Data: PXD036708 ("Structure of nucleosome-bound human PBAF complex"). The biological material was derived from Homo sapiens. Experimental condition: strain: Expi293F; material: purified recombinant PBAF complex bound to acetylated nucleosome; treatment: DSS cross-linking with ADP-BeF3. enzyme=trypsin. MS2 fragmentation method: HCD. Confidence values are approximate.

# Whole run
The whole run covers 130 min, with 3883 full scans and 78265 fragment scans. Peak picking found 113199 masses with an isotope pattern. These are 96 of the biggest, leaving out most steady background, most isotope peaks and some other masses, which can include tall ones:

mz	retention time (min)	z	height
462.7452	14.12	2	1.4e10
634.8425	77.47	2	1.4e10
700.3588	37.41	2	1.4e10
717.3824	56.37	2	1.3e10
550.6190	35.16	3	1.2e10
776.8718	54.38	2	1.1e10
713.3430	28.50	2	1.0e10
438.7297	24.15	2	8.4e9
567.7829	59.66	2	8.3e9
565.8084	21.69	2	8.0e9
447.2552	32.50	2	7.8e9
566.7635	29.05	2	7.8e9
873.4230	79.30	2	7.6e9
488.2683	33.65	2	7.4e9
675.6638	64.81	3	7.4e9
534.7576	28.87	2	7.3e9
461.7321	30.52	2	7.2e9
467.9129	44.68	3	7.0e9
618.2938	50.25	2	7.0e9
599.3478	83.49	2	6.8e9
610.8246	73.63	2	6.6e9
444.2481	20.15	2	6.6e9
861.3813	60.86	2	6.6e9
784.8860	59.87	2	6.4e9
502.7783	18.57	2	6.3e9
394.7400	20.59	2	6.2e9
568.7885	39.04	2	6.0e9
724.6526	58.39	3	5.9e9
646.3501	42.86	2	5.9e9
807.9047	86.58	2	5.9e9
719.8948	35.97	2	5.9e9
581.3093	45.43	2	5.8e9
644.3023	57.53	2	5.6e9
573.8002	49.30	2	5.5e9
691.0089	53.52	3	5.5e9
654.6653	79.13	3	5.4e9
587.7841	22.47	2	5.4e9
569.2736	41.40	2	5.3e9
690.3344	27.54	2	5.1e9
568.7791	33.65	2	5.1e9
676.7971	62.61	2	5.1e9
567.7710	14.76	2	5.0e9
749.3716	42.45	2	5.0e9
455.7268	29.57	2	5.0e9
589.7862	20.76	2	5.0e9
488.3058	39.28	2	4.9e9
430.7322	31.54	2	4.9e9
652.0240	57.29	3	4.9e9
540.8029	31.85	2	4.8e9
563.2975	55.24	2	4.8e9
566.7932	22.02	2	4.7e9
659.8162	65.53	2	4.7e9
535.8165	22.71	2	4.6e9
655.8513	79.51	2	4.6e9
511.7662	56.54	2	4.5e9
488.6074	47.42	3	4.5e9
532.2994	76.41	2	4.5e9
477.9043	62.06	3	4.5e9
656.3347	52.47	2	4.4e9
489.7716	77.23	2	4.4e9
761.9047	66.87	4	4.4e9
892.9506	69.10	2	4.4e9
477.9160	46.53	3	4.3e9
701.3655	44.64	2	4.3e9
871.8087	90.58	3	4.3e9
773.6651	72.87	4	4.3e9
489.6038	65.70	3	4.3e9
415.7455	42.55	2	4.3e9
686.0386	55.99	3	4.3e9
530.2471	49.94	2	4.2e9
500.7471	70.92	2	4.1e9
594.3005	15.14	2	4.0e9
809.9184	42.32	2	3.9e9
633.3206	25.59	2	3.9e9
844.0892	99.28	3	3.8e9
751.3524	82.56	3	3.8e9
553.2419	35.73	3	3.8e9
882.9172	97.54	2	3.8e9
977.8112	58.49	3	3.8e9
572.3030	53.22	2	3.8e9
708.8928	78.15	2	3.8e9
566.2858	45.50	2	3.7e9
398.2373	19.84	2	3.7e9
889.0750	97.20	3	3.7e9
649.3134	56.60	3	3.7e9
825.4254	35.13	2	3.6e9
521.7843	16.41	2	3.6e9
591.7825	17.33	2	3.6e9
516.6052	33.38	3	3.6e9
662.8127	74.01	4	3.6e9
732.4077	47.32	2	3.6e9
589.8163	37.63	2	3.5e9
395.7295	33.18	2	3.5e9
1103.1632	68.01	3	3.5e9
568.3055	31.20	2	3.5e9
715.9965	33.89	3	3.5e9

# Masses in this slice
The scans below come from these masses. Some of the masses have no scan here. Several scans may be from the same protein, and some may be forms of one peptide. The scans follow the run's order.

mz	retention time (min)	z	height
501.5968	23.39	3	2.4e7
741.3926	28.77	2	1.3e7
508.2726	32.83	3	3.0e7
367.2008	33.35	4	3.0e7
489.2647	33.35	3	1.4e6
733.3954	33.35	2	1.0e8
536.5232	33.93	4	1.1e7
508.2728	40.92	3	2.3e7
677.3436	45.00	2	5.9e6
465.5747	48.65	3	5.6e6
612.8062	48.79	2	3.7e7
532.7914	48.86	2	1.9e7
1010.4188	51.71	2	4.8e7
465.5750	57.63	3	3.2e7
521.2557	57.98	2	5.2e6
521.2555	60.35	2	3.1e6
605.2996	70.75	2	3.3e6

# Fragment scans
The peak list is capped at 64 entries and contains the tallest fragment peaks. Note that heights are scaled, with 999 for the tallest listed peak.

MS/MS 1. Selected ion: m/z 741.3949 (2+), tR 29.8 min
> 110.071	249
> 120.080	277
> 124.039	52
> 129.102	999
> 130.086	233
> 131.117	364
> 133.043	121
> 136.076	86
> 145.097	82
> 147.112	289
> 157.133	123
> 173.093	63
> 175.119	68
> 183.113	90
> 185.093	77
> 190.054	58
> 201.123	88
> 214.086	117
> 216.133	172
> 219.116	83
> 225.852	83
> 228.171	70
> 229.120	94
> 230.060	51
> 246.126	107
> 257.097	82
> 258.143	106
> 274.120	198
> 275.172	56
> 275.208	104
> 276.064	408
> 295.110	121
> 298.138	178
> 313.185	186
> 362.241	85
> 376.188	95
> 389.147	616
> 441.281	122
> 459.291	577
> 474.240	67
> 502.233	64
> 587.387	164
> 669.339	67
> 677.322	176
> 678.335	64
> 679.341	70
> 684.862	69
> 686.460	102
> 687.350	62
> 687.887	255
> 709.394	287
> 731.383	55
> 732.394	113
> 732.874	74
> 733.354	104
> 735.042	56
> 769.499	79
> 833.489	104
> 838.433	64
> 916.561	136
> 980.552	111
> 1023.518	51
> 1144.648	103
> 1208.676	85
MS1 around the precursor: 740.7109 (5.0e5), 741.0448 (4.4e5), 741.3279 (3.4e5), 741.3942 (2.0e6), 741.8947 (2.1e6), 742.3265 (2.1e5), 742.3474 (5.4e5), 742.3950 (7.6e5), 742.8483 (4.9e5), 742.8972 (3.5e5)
Possible identities:
1. LC(+57.02)DLFM(+15.99)VKPSKK	near certain
Source protein: Protein polybromo-1 (PBRM1, Q86U86)
Peaks accounted for: [(129.102, "y1-H2O"), (389.147, "b3"), (459.291, "y4"), (147.112, "y1"), (709.394, "prec-CH4SO++"), (120.080, "immonium F"), (130.086, "y1-NH3"), (274.120, "b2"), (313.185, "internal KPS"), (587.387, "y5"), (916.561, "y8-CH4SO"), (441.281, "y4-H2O"), (133.043, "immonium C(cam)"), (732.394, "prec-H2O++"), (980.552, "y8"), (246.126, "a2"), (275.208, "y2"), (833.489, "y7"), (686.460, "y6"), (376.188, "internal DLF"), (362.241, "y3"), (1208.676, "y10"), (732.874, "prec-NH3++"), (684.862, "y11++"), (474.240, "a4"), (502.233, "b4"), (1023.518, "b8")]

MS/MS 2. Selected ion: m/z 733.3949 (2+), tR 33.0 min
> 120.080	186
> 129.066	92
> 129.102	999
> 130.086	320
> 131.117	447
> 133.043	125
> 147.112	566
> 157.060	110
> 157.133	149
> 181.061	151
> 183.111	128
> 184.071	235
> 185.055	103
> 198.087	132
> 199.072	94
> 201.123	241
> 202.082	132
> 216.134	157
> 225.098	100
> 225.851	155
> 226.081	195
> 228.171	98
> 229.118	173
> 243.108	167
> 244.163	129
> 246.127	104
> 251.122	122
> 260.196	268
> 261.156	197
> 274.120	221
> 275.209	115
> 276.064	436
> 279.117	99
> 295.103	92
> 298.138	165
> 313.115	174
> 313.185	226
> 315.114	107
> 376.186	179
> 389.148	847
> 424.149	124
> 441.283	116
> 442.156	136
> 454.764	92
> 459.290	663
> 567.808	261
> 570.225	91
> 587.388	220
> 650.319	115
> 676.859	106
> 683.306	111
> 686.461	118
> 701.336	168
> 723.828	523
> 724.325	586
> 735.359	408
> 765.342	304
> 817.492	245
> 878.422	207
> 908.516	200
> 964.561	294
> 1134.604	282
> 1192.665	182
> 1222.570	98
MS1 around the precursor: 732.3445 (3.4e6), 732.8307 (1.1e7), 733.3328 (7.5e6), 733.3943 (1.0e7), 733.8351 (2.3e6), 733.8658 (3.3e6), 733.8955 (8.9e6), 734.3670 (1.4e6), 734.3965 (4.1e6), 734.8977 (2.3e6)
Compared with scan 1, this peptide measures about 16.00 Da lighter. Shared peaks include scan 1's b2, b3, y1, y2, y4 and y5. Moved by the same mass, divided by the ion's charge: scan 1's y7 to 817.492, y8 to 964.561, y10 to 1192.665, y11++ to 676.859.
Possible identities:
1. LC(+57.02)DLFMVKPSKK	near certain
Source protein: Protein polybromo-1 (PBRM1, Q86U86)
Peaks accounted for: [(129.102, "y1-H2O"), (389.148, "b3"), (459.290, "y4"), (147.112, "y1"), (130.086, "y1-NH3"), (964.561, "y8"), (817.492, "y7"), (313.185, "internal KPS"), (274.120, "b2"), (587.388, "y5"), (120.080, "immonium F"), (1192.665, "y10"), (376.186, "internal DLF"), (133.043, "immonium C(cam)"), (441.283, "y4-H2O"), (275.209, "y2"), (676.859, "y11++"), (246.127, "a2")]

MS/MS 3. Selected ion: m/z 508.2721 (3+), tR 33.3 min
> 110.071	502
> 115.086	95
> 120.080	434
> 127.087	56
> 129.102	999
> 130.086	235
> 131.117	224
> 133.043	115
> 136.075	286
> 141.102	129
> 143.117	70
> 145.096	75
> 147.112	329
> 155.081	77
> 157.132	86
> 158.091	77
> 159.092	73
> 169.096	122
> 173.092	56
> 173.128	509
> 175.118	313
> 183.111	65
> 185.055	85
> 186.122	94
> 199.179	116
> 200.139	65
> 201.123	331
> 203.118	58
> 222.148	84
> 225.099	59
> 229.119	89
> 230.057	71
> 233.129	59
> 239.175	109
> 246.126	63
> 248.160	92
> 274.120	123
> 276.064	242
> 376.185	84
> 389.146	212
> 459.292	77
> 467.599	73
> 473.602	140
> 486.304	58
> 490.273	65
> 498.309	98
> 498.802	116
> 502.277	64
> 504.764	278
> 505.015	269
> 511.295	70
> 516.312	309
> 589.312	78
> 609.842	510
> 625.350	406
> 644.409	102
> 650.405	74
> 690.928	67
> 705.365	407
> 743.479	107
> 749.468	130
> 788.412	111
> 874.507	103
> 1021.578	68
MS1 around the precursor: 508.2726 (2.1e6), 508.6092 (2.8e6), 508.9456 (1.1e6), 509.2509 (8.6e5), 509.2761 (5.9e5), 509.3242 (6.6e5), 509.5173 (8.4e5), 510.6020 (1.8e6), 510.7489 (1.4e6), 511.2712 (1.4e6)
Against scan 2, this peptide measures about 57.02 Da heavier. Shared peaks include scan 2's b2, b3 and y1. Shifted by that mass, divided by the ion's charge: scan 2's y4 to 516.312, y5 to 644.409, y7 to 874.507, y8 to 1021.578, y11++ to 705.365.
Possible identities:
1. LC(+57.02)DLFMVKPSK(+57.02)K	likely
2. LC(+57.02)DLFMVK(+57.02)PSKK	long shot
Positional isomers that this scan does not fully resolve.
Source protein: Protein polybromo-1 (PBRM1, Q86U86), if the peptide is right
Fragments explained for the leading candidate: [(129.102, "y1-H2O"), (120.080, "immonium F"), (705.365, "y11++"), (625.350, "y10++"), (147.112, "y1"), (516.312, "y4"), (130.086, "y1-NH3"), (389.146, "b3"), (274.120, "b2"), (133.043, "immonium C(cam)"), (743.479, "y6"), (874.507, "y7"), (644.409, "y5"), (498.309, "y4-H2O"), (376.185, "internal DLF"), (511.295, "y8++"), (1021.578, "y8"), (502.277, "prec-H2O+++"), (246.126, "a2")]

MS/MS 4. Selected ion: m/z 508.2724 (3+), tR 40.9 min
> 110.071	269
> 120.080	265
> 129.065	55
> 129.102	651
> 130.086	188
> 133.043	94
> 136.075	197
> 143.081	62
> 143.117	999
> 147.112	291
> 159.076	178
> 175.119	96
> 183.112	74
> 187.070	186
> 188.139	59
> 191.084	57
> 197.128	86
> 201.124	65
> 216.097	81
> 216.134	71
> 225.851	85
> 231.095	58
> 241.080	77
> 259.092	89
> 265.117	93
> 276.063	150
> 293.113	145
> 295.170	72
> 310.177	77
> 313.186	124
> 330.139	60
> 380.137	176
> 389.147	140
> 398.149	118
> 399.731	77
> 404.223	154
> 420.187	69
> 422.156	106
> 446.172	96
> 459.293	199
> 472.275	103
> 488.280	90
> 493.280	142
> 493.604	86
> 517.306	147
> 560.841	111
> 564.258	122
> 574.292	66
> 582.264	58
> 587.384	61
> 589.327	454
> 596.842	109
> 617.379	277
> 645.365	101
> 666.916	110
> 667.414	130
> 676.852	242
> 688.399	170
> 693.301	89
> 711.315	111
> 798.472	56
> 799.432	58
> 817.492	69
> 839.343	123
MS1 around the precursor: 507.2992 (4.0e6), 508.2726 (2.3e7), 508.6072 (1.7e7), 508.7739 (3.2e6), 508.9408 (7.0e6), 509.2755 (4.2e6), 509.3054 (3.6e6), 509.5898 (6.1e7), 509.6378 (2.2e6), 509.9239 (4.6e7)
Relative to scan 2, this peptide measures about 57.02 Da heavier. The peaks in common include scan 2's y1, y4, y5, y7 and y11++. Moved by the same mass: that scan's b3 to 446.172.
Possible identities:
1. (+57.02)-LC(+57.02)DLFMVKPSKK	very likely
Source protein: Protein polybromo-1 (PBRM1, Q86U86)
Peaks accounted for: [(143.117, "a1"), (129.102, "y1-H2O"), (147.112, "y1"), (120.080, "immonium F"), (676.852, "y11++"), (459.293, "y4"), (130.086, "y1-NH3"), (389.147, "internal C(+57.02)DL"), (313.186, "internal KPS"), (596.842, "y10++"), (446.172, "b3"), (133.043, "immonium C(cam)"), (817.492, "y7"), (587.384, "y5")]

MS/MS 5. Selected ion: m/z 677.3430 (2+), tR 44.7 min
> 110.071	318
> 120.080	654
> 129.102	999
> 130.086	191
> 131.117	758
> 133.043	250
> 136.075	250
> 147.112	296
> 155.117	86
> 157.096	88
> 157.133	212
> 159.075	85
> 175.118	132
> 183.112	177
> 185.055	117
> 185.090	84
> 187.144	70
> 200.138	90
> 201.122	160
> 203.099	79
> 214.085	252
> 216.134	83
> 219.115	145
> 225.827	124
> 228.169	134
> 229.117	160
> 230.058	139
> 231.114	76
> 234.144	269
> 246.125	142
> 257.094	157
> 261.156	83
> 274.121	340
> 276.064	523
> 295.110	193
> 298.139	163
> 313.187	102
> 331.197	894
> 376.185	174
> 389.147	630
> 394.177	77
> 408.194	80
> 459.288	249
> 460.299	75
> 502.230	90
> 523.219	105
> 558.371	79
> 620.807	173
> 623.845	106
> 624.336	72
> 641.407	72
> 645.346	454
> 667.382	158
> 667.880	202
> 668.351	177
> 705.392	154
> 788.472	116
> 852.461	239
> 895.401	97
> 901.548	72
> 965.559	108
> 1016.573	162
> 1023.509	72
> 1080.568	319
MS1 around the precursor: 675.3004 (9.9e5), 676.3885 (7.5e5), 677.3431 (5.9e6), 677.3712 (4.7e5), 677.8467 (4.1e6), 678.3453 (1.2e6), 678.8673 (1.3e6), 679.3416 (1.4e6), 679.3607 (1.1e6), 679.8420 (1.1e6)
Relative to scan 1, this peptide measures about 128.10 Da lighter. The peaks in common include scan 1's b2, b3, b4 and y1. Moved by the same mass: scan 1's b8 to 895.401 (b7 here), y3 to 234.144 (y2 here), y4 to 331.197 (y3 here), y5 to 459.288 (y4 here), y7 to 705.392 (y6 here).
Possible identities:
1. LC(+57.02)DLFM(+15.99)VKPSK	near certain
Source protein: Protein polybromo-1 (PBRM1, Q86U86)
Peaks accounted for: [(129.102, "y1-H2O"), (331.197, "y3"), (120.080, "immonium F"), (389.147, "b3"), (276.064, "internal C(+57.02)D"), (645.346, "prec-CH4SO++"), (274.121, "b2"), (1080.568, "y9"), (147.112, "y1"), (234.144, "y2"), (133.043, "immonium C(cam)"), (459.288, "y4"), (852.461, "y7"), (295.110, "internal FM(+15.99)"), (130.086, "y1-NH3"), (376.185, "internal DLF"), (620.807, "y10++"), (1016.573, "y9-CH4SO"), (201.122, "internal DL-CO"), (229.117, "internal DL"), (705.392, "y6"), (246.125, "a2"), (228.169, "internal VK"), (523.219, "internal DLFM(+15.99)"), (313.187, "y3-H2O"), (895.401, "b7"), (502.230, "b4"), (157.096, "internal PS-CO"), (185.090, "internal PS"), (261.156, "internal LF"), (216.134, "y2-H2O"), (408.194, "internal LFM(+15.99)"), (394.177, "internal FM(+15.99)V"), (901.548, "y8-CH4SO")]

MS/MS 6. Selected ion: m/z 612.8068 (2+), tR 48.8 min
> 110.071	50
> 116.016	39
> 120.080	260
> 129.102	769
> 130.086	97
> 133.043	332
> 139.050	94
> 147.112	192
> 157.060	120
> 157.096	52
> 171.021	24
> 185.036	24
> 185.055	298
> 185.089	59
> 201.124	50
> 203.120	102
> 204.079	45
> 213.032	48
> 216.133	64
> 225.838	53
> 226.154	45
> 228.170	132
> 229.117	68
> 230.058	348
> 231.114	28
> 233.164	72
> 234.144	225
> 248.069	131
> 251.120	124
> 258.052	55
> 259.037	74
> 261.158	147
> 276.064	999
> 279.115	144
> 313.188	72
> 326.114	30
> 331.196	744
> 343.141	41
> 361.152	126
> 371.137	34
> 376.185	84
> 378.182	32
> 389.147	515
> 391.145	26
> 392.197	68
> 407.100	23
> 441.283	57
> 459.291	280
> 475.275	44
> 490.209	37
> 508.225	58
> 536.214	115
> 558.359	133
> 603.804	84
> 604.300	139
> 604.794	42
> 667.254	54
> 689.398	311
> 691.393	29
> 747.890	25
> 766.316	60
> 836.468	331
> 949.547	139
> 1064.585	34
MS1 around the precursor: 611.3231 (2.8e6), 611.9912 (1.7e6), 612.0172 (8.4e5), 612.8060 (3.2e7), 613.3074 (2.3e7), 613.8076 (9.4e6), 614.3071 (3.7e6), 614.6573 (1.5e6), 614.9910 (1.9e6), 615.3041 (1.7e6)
Compared with scan 5, the neutral mass is about 129.07 Da lighter. The peaks in common include scan 5's y1, y2, y3 and y4. Moved by the same mass: that scan's b7 to 766.316 (b6 here).
Possible identities:
1. C(+57.02)DLFMVKPSK	near certain
Source protein: Protein polybromo-1 (PBRM1, Q86U86)
Peaks accounted for: [(276.064, "b2"), (129.102, "y1-H2O"), (331.196, "y3"), (389.147, "b3"), (133.043, "a1"), (836.468, "y7"), (689.398, "y6"), (459.291, "y4"), (120.080, "immonium F"), (234.144, "y2"), (147.112, "y1"), (261.158, "internal LF"), (279.115, "internal FM"), (949.547, "y8"), (558.359, "y5"), (228.170, "internal VK"), (248.069, "a2"), (361.152, "a3"), (251.120, "internal FM-CO"), (536.214, "b4"), (203.120, "internal MV-CO"), (130.086, "y1-NH3"), (603.804, "prec-H2O++"), (376.185, "internal DLF"), (313.188, "y3-H2O"), (233.164, "internal LF-CO"), (392.197, "internal LFM"), (229.117, "internal DL"), (216.133, "y2-H2O"), (766.316, "b6"), (441.283, "y4-H2O"), (258.052, "b2-H2O"), (667.254, "b5"), (201.124, "internal DL-CO"), (226.154, "internal KP"), (475.275, "y8++"), (371.137, "b3-H2O"), (1064.585, "y9"), (378.182, "internal FMV"), (231.114, "internal MV")]

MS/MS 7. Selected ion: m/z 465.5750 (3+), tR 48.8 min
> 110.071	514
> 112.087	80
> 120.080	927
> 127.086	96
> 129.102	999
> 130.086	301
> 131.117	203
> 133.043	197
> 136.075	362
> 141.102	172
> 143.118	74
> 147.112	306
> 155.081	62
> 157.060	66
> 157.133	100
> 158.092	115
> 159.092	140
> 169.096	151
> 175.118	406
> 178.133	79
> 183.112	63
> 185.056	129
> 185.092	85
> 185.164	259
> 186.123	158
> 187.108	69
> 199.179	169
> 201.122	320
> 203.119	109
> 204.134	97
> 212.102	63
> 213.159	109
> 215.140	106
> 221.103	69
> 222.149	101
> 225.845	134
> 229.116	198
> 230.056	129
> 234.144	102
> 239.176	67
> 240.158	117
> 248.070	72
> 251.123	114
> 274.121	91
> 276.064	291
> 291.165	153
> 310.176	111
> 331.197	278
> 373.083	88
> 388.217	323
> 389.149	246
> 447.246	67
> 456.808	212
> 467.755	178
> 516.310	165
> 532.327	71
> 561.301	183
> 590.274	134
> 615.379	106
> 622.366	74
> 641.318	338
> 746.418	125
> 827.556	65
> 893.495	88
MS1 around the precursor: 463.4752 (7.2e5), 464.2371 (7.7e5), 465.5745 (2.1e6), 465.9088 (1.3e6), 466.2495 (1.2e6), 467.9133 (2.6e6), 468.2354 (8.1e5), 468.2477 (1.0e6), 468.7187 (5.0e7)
Against scan 5, the neutral mass is about 41.03 Da heavier. Shared peaks include that scan's b2, b3, y1, y2 and y3. Shifted by that mass, divided by the ion's charge: that scan's y6 to 746.418, y7 to 893.495, y10++ to 641.318.
Possible identities:
1. LC(+57.02)DLFMVK(+57.02)PSK	likely
Source protein: Protein polybromo-1 (PBRM1, Q86U86), if the peptide is right
Peaks accounted for: [(129.102, "y1-H2O"), (120.080, "immonium F"), (641.318, "y10++"), (147.112, "y1"), (130.086, "y1-NH3"), (331.197, "y3"), (389.149, "b3"), (133.043, "immonium C(cam)"), (561.301, "y9++"), (516.310, "y4"), (746.418, "y6"), (615.379, "y5"), (234.144, "y2"), (274.121, "b2"), (893.495, "y7"), (447.246, "y7++")]

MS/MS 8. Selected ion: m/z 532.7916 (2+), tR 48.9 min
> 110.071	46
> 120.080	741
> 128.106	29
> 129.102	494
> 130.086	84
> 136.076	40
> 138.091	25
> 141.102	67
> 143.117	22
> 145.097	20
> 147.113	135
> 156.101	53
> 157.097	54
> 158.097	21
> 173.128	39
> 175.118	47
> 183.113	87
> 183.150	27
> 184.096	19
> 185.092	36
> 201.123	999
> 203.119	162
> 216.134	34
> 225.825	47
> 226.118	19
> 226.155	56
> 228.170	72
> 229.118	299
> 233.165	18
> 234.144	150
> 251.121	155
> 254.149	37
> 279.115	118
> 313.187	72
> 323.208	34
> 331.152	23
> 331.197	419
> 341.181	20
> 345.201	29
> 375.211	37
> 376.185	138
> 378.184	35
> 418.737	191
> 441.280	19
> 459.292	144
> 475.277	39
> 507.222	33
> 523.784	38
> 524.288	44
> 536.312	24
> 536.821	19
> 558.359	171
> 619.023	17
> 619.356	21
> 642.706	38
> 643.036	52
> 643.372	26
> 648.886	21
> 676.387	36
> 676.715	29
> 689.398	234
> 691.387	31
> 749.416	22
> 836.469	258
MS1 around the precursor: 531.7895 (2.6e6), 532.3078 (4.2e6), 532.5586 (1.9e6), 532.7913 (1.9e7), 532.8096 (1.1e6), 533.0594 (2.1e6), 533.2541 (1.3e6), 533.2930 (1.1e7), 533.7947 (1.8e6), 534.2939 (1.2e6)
Compared with scan 6, the neutral mass is about 160.03 Da lighter. Shared peaks include scan 6's y1, y2, y3, y4, y5, y6, y7 and y8++. Moved by the same mass: scan 6's b3 to 229.118 (b2 here), b4 to 376.185 (b3 here), b5 to 507.222 (b4 here).
Possible identities:
1. DLFMVKPSK	near certain
Source protein: Protein polybromo-1 (PBRM1, Q86U86)
Peaks accounted for: [(201.123, "a2"), (120.080, "immonium F"), (129.102, "y1-H2O"), (331.197, "y3"), (229.118, "b2"), (836.469, "y7"), (689.398, "y6"), (418.737, "y7++"), (558.359, "y5"), (251.121, "internal FM-CO"), (234.144, "y2"), (459.292, "y4"), (376.185, "b3"), (147.113, "y1"), (279.115, "internal FM"), (130.086, "y1-NH3"), (228.170, "internal VK"), (313.187, "y3-H2O"), (226.155, "internal KP"), (157.097, "internal PS-CO"), (524.288, "prec-H2O++ isotope"), (475.277, "y8++"), (523.784, "prec-H2O++"), (185.092, "internal PS"), (378.184, "internal FMV"), (216.134, "y2-H2O"), (507.222, "b4"), (345.201, "y6++"), (441.280, "y4-H2O")]

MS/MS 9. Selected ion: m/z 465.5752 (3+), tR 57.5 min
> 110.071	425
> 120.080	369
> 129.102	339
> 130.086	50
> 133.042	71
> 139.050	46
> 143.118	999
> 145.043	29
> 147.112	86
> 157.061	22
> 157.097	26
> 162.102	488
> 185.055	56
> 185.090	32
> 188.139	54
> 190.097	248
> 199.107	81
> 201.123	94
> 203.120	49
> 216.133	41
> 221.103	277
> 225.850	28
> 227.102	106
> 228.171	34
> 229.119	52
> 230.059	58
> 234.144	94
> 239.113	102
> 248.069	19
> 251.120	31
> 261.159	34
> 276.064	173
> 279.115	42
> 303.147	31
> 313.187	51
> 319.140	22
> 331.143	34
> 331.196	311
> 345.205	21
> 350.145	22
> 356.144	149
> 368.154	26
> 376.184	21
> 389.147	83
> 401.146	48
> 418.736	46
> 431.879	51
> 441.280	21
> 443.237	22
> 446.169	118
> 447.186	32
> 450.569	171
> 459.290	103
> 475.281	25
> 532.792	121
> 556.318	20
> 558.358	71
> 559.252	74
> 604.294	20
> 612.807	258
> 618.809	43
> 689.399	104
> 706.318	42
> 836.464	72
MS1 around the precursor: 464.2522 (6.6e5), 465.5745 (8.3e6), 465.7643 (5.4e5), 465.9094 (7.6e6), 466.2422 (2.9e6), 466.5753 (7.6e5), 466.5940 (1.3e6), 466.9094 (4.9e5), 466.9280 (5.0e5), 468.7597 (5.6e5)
Relative to scan 5, the neutral mass is about 41.03 Da heavier. Recurring here: scan 5's y1, y2, y3 and y4.
Possible identities:
1. (+57.02)-LC(+57.02)DLFMVKPSK	very likely
Source protein: Protein polybromo-1 (PBRM1, Q86U86)
Peaks accounted for: [(143.118, "a1"), (120.080, "immonium F"), (129.102, "y1-H2O"), (331.196, "y3"), (612.807, "y10++"), (276.064, "internal C(+57.02)D"), (532.792, "y9++"), (446.169, "b3"), (689.399, "y6"), (459.290, "y4"), (201.123, "internal DL-CO"), (234.144, "y2"), (147.112, "y1"), (389.147, "internal C(+57.02)DL"), (559.252, "b4"), (836.464, "y7"), (558.358, "y5"), (133.042, "immonium C(cam)"), (229.119, "internal DL"), (313.187, "y3-H2O"), (130.086, "y1-NH3"), (418.736, "y7++"), (279.115, "internal FM"), (706.318, "b5"), (216.133, "y2-H2O"), (228.171, "internal VK"), (261.159, "internal LF"), (331.143, "b2"), (185.090, "internal PS"), (303.147, "a2"), (251.120, "internal FM-CO"), (157.097, "y3-H2O++"), (475.281, "y8++"), (441.280, "y4-H2O"), (345.205, "y6++"), (376.184, "internal DLF"), (604.294, "y10-NH3++"), (248.069, "internal C(+57.02)D-CO")]

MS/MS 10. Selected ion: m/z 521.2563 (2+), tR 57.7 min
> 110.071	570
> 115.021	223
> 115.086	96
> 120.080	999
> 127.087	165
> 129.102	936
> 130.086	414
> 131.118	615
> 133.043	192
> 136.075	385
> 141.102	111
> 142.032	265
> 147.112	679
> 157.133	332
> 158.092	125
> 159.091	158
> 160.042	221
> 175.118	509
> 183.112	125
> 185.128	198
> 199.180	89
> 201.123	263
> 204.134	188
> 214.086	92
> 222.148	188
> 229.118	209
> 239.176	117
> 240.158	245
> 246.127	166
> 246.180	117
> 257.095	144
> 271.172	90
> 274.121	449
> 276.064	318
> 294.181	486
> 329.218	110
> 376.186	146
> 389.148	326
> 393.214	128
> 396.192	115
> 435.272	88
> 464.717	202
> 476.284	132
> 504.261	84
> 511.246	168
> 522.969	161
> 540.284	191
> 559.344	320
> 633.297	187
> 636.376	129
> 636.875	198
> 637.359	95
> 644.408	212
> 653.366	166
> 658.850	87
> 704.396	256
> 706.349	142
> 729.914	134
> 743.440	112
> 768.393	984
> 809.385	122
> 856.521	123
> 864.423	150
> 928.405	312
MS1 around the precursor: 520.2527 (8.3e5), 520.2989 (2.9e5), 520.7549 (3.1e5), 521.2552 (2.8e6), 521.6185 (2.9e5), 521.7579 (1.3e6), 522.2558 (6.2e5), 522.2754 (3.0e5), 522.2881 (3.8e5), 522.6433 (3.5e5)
Against scan 5, the neutral mass is about 312.17 Da lighter. Recurring here: that scan's b2, b3 and y1. Shifted by that mass, divided by the ion's charge: that scan's y6 to 393.214 (y3 here), y7 to 540.284 (y4 here), y9 to 768.393 (y6 here), y10++ to 464.717 (y7++ here).
Possible identities:
1. LC(+57.02)DLFM(+15.99)VK	near certain
Source protein: Protein polybromo-1 (PBRM1, Q86U86)
Peaks accounted for: [(120.080, "immonium F"), (768.393, "y6"), (129.102, "y1-H2O"), (147.112, "y1"), (274.121, "b2"), (130.086, "y1-NH3"), (389.148, "b3"), (704.396, "y6-CH4SO"), (464.717, "y7++"), (133.043, "immonium C(cam)"), (540.284, "y4"), (246.127, "a2"), (653.366, "y5"), (864.423, "y7-CH4SO"), (376.186, "y3-NH3"), (476.284, "y4-CH4SO"), (393.214, "y3"), (246.180, "y2"), (329.218, "y3-CH4SO")]

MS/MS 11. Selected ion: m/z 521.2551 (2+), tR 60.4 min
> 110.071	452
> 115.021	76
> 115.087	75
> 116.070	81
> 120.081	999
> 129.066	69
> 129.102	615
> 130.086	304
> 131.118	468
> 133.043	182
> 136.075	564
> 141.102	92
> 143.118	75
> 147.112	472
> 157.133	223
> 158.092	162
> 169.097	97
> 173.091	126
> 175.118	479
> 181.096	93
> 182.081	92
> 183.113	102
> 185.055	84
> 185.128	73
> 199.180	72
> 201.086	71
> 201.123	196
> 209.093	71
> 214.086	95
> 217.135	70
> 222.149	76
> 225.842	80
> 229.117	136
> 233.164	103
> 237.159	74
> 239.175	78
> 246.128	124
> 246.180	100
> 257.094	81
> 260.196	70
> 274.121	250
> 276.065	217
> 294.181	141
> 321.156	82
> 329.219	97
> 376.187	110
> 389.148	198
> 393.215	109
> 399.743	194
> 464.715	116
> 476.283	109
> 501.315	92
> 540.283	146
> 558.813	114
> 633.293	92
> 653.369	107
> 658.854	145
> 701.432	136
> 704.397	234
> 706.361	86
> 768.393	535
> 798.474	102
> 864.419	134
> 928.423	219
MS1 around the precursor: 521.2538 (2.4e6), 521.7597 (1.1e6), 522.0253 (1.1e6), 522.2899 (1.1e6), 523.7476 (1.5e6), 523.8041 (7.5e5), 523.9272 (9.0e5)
Same precursor as scan 10, but 3 min later. Recurring here: that scan's b3, y1, y2, y3, y4, y5, y6 and y7++.
Possible identities:
1. LC(+57.02)DLFM(+15.99)VK	near certain
Source protein: Protein polybromo-1 (PBRM1, Q86U86)
Peaks accounted for: [(120.081, "immonium F"), (129.102, "y1-H2O"), (768.393, "y6"), (147.112, "y1"), (130.086, "y1-NH3"), (274.121, "b2"), (704.397, "y6-CH4SO"), (928.423, "y7"), (389.148, "b3"), (133.043, "immonium C(cam)"), (540.283, "y4"), (864.419, "y7-CH4SO"), (246.128, "a2"), (464.715, "y7++"), (376.187, "y3-NH3"), (393.215, "y3"), (476.283, "y4-CH4SO"), (653.369, "y5"), (246.180, "y2"), (329.219, "y3-CH4SO")]

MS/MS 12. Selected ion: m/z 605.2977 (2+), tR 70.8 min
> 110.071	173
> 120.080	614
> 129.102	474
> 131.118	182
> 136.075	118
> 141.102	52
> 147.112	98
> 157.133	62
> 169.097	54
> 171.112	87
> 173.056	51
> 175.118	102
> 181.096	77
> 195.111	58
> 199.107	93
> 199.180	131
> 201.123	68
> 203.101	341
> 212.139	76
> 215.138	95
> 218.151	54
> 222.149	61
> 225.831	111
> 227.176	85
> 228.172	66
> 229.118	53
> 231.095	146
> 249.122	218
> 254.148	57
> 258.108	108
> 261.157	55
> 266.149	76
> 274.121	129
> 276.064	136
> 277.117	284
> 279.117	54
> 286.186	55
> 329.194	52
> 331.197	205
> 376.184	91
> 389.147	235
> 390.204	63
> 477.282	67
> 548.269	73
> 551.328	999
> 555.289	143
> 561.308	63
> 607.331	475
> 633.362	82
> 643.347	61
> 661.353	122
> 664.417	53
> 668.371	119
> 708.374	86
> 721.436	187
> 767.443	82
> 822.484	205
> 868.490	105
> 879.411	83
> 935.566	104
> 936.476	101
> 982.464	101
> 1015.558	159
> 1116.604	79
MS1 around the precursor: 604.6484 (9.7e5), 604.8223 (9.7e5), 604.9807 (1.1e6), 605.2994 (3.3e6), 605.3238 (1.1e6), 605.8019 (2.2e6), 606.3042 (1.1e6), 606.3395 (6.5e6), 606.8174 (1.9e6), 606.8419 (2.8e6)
Relative to scan 2, the neutral mass is about 256.19 Da lighter. Shared peaks include that scan's b2 and b3. Shifted by that mass: scan 2's y4 to 203.101 (y2 here), y5 to 331.197 (y3 here), y7 to 561.308 (y5 here), y8 to 708.374 (y6 here), y10 to 936.476 (y8 here).
Possible identities:
1. LC(+57.02)DLFMVKPS	very likely
Source protein: Protein polybromo-1 (PBRM1, Q86U86)
Peaks accounted for: [(120.080, "immonium F"), (203.101, "y2"), (389.147, "b3"), (331.197, "y3"), (274.121, "b2"), (936.476, "y8"), (376.184, "internal DLF"), (708.374, "y6"), (879.411, "b7"), (561.308, "y5")]

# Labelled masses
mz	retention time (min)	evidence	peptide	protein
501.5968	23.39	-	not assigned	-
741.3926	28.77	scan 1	LC(+57.02)DLFM(+15.99)VKPSKK	PBRM1
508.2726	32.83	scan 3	LC(+57.02)DLFMVKPSK(+57.02)K (uncertain)	PBRM1, if the peptide is right
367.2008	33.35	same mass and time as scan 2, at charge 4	LC(+57.02)DLFMVKPSKK	PBRM1
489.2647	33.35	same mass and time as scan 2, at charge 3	LC(+57.02)DLFMVKPSKK	PBRM1
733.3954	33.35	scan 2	LC(+57.02)DLFMVKPSKK	PBRM1
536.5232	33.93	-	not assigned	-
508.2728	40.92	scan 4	(+57.02)-LC(+57.02)DLFMVKPSKK	PBRM1
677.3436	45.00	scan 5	LC(+57.02)DLFM(+15.99)VKPSK	PBRM1
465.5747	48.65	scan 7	LC(+57.02)DLFMVK(+57.02)PSK (uncertain)	PBRM1, if the peptide is right
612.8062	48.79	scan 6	C(+57.02)DLFMVKPSK	PBRM1
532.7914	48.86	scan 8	DLFMVKPSK	PBRM1
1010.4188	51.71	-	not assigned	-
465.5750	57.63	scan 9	(+57.02)-LC(+57.02)DLFMVKPSK	PBRM1
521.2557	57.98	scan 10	LC(+57.02)DLFM(+15.99)VK	PBRM1
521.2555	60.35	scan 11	LC(+57.02)DLFM(+15.99)VK	PBRM1
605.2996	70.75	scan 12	LC(+57.02)DLFMVKPS	PBRM1

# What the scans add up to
- Scans 1, 2, 4, 5, 6, 8, 9, 10, 11 and 12: 6 peptides of Protein polybromo-1 (PBRM1, Q86U86). These scans cover residues 542-553 of its 1689 residues. Scans 3 and 7 may belong here too.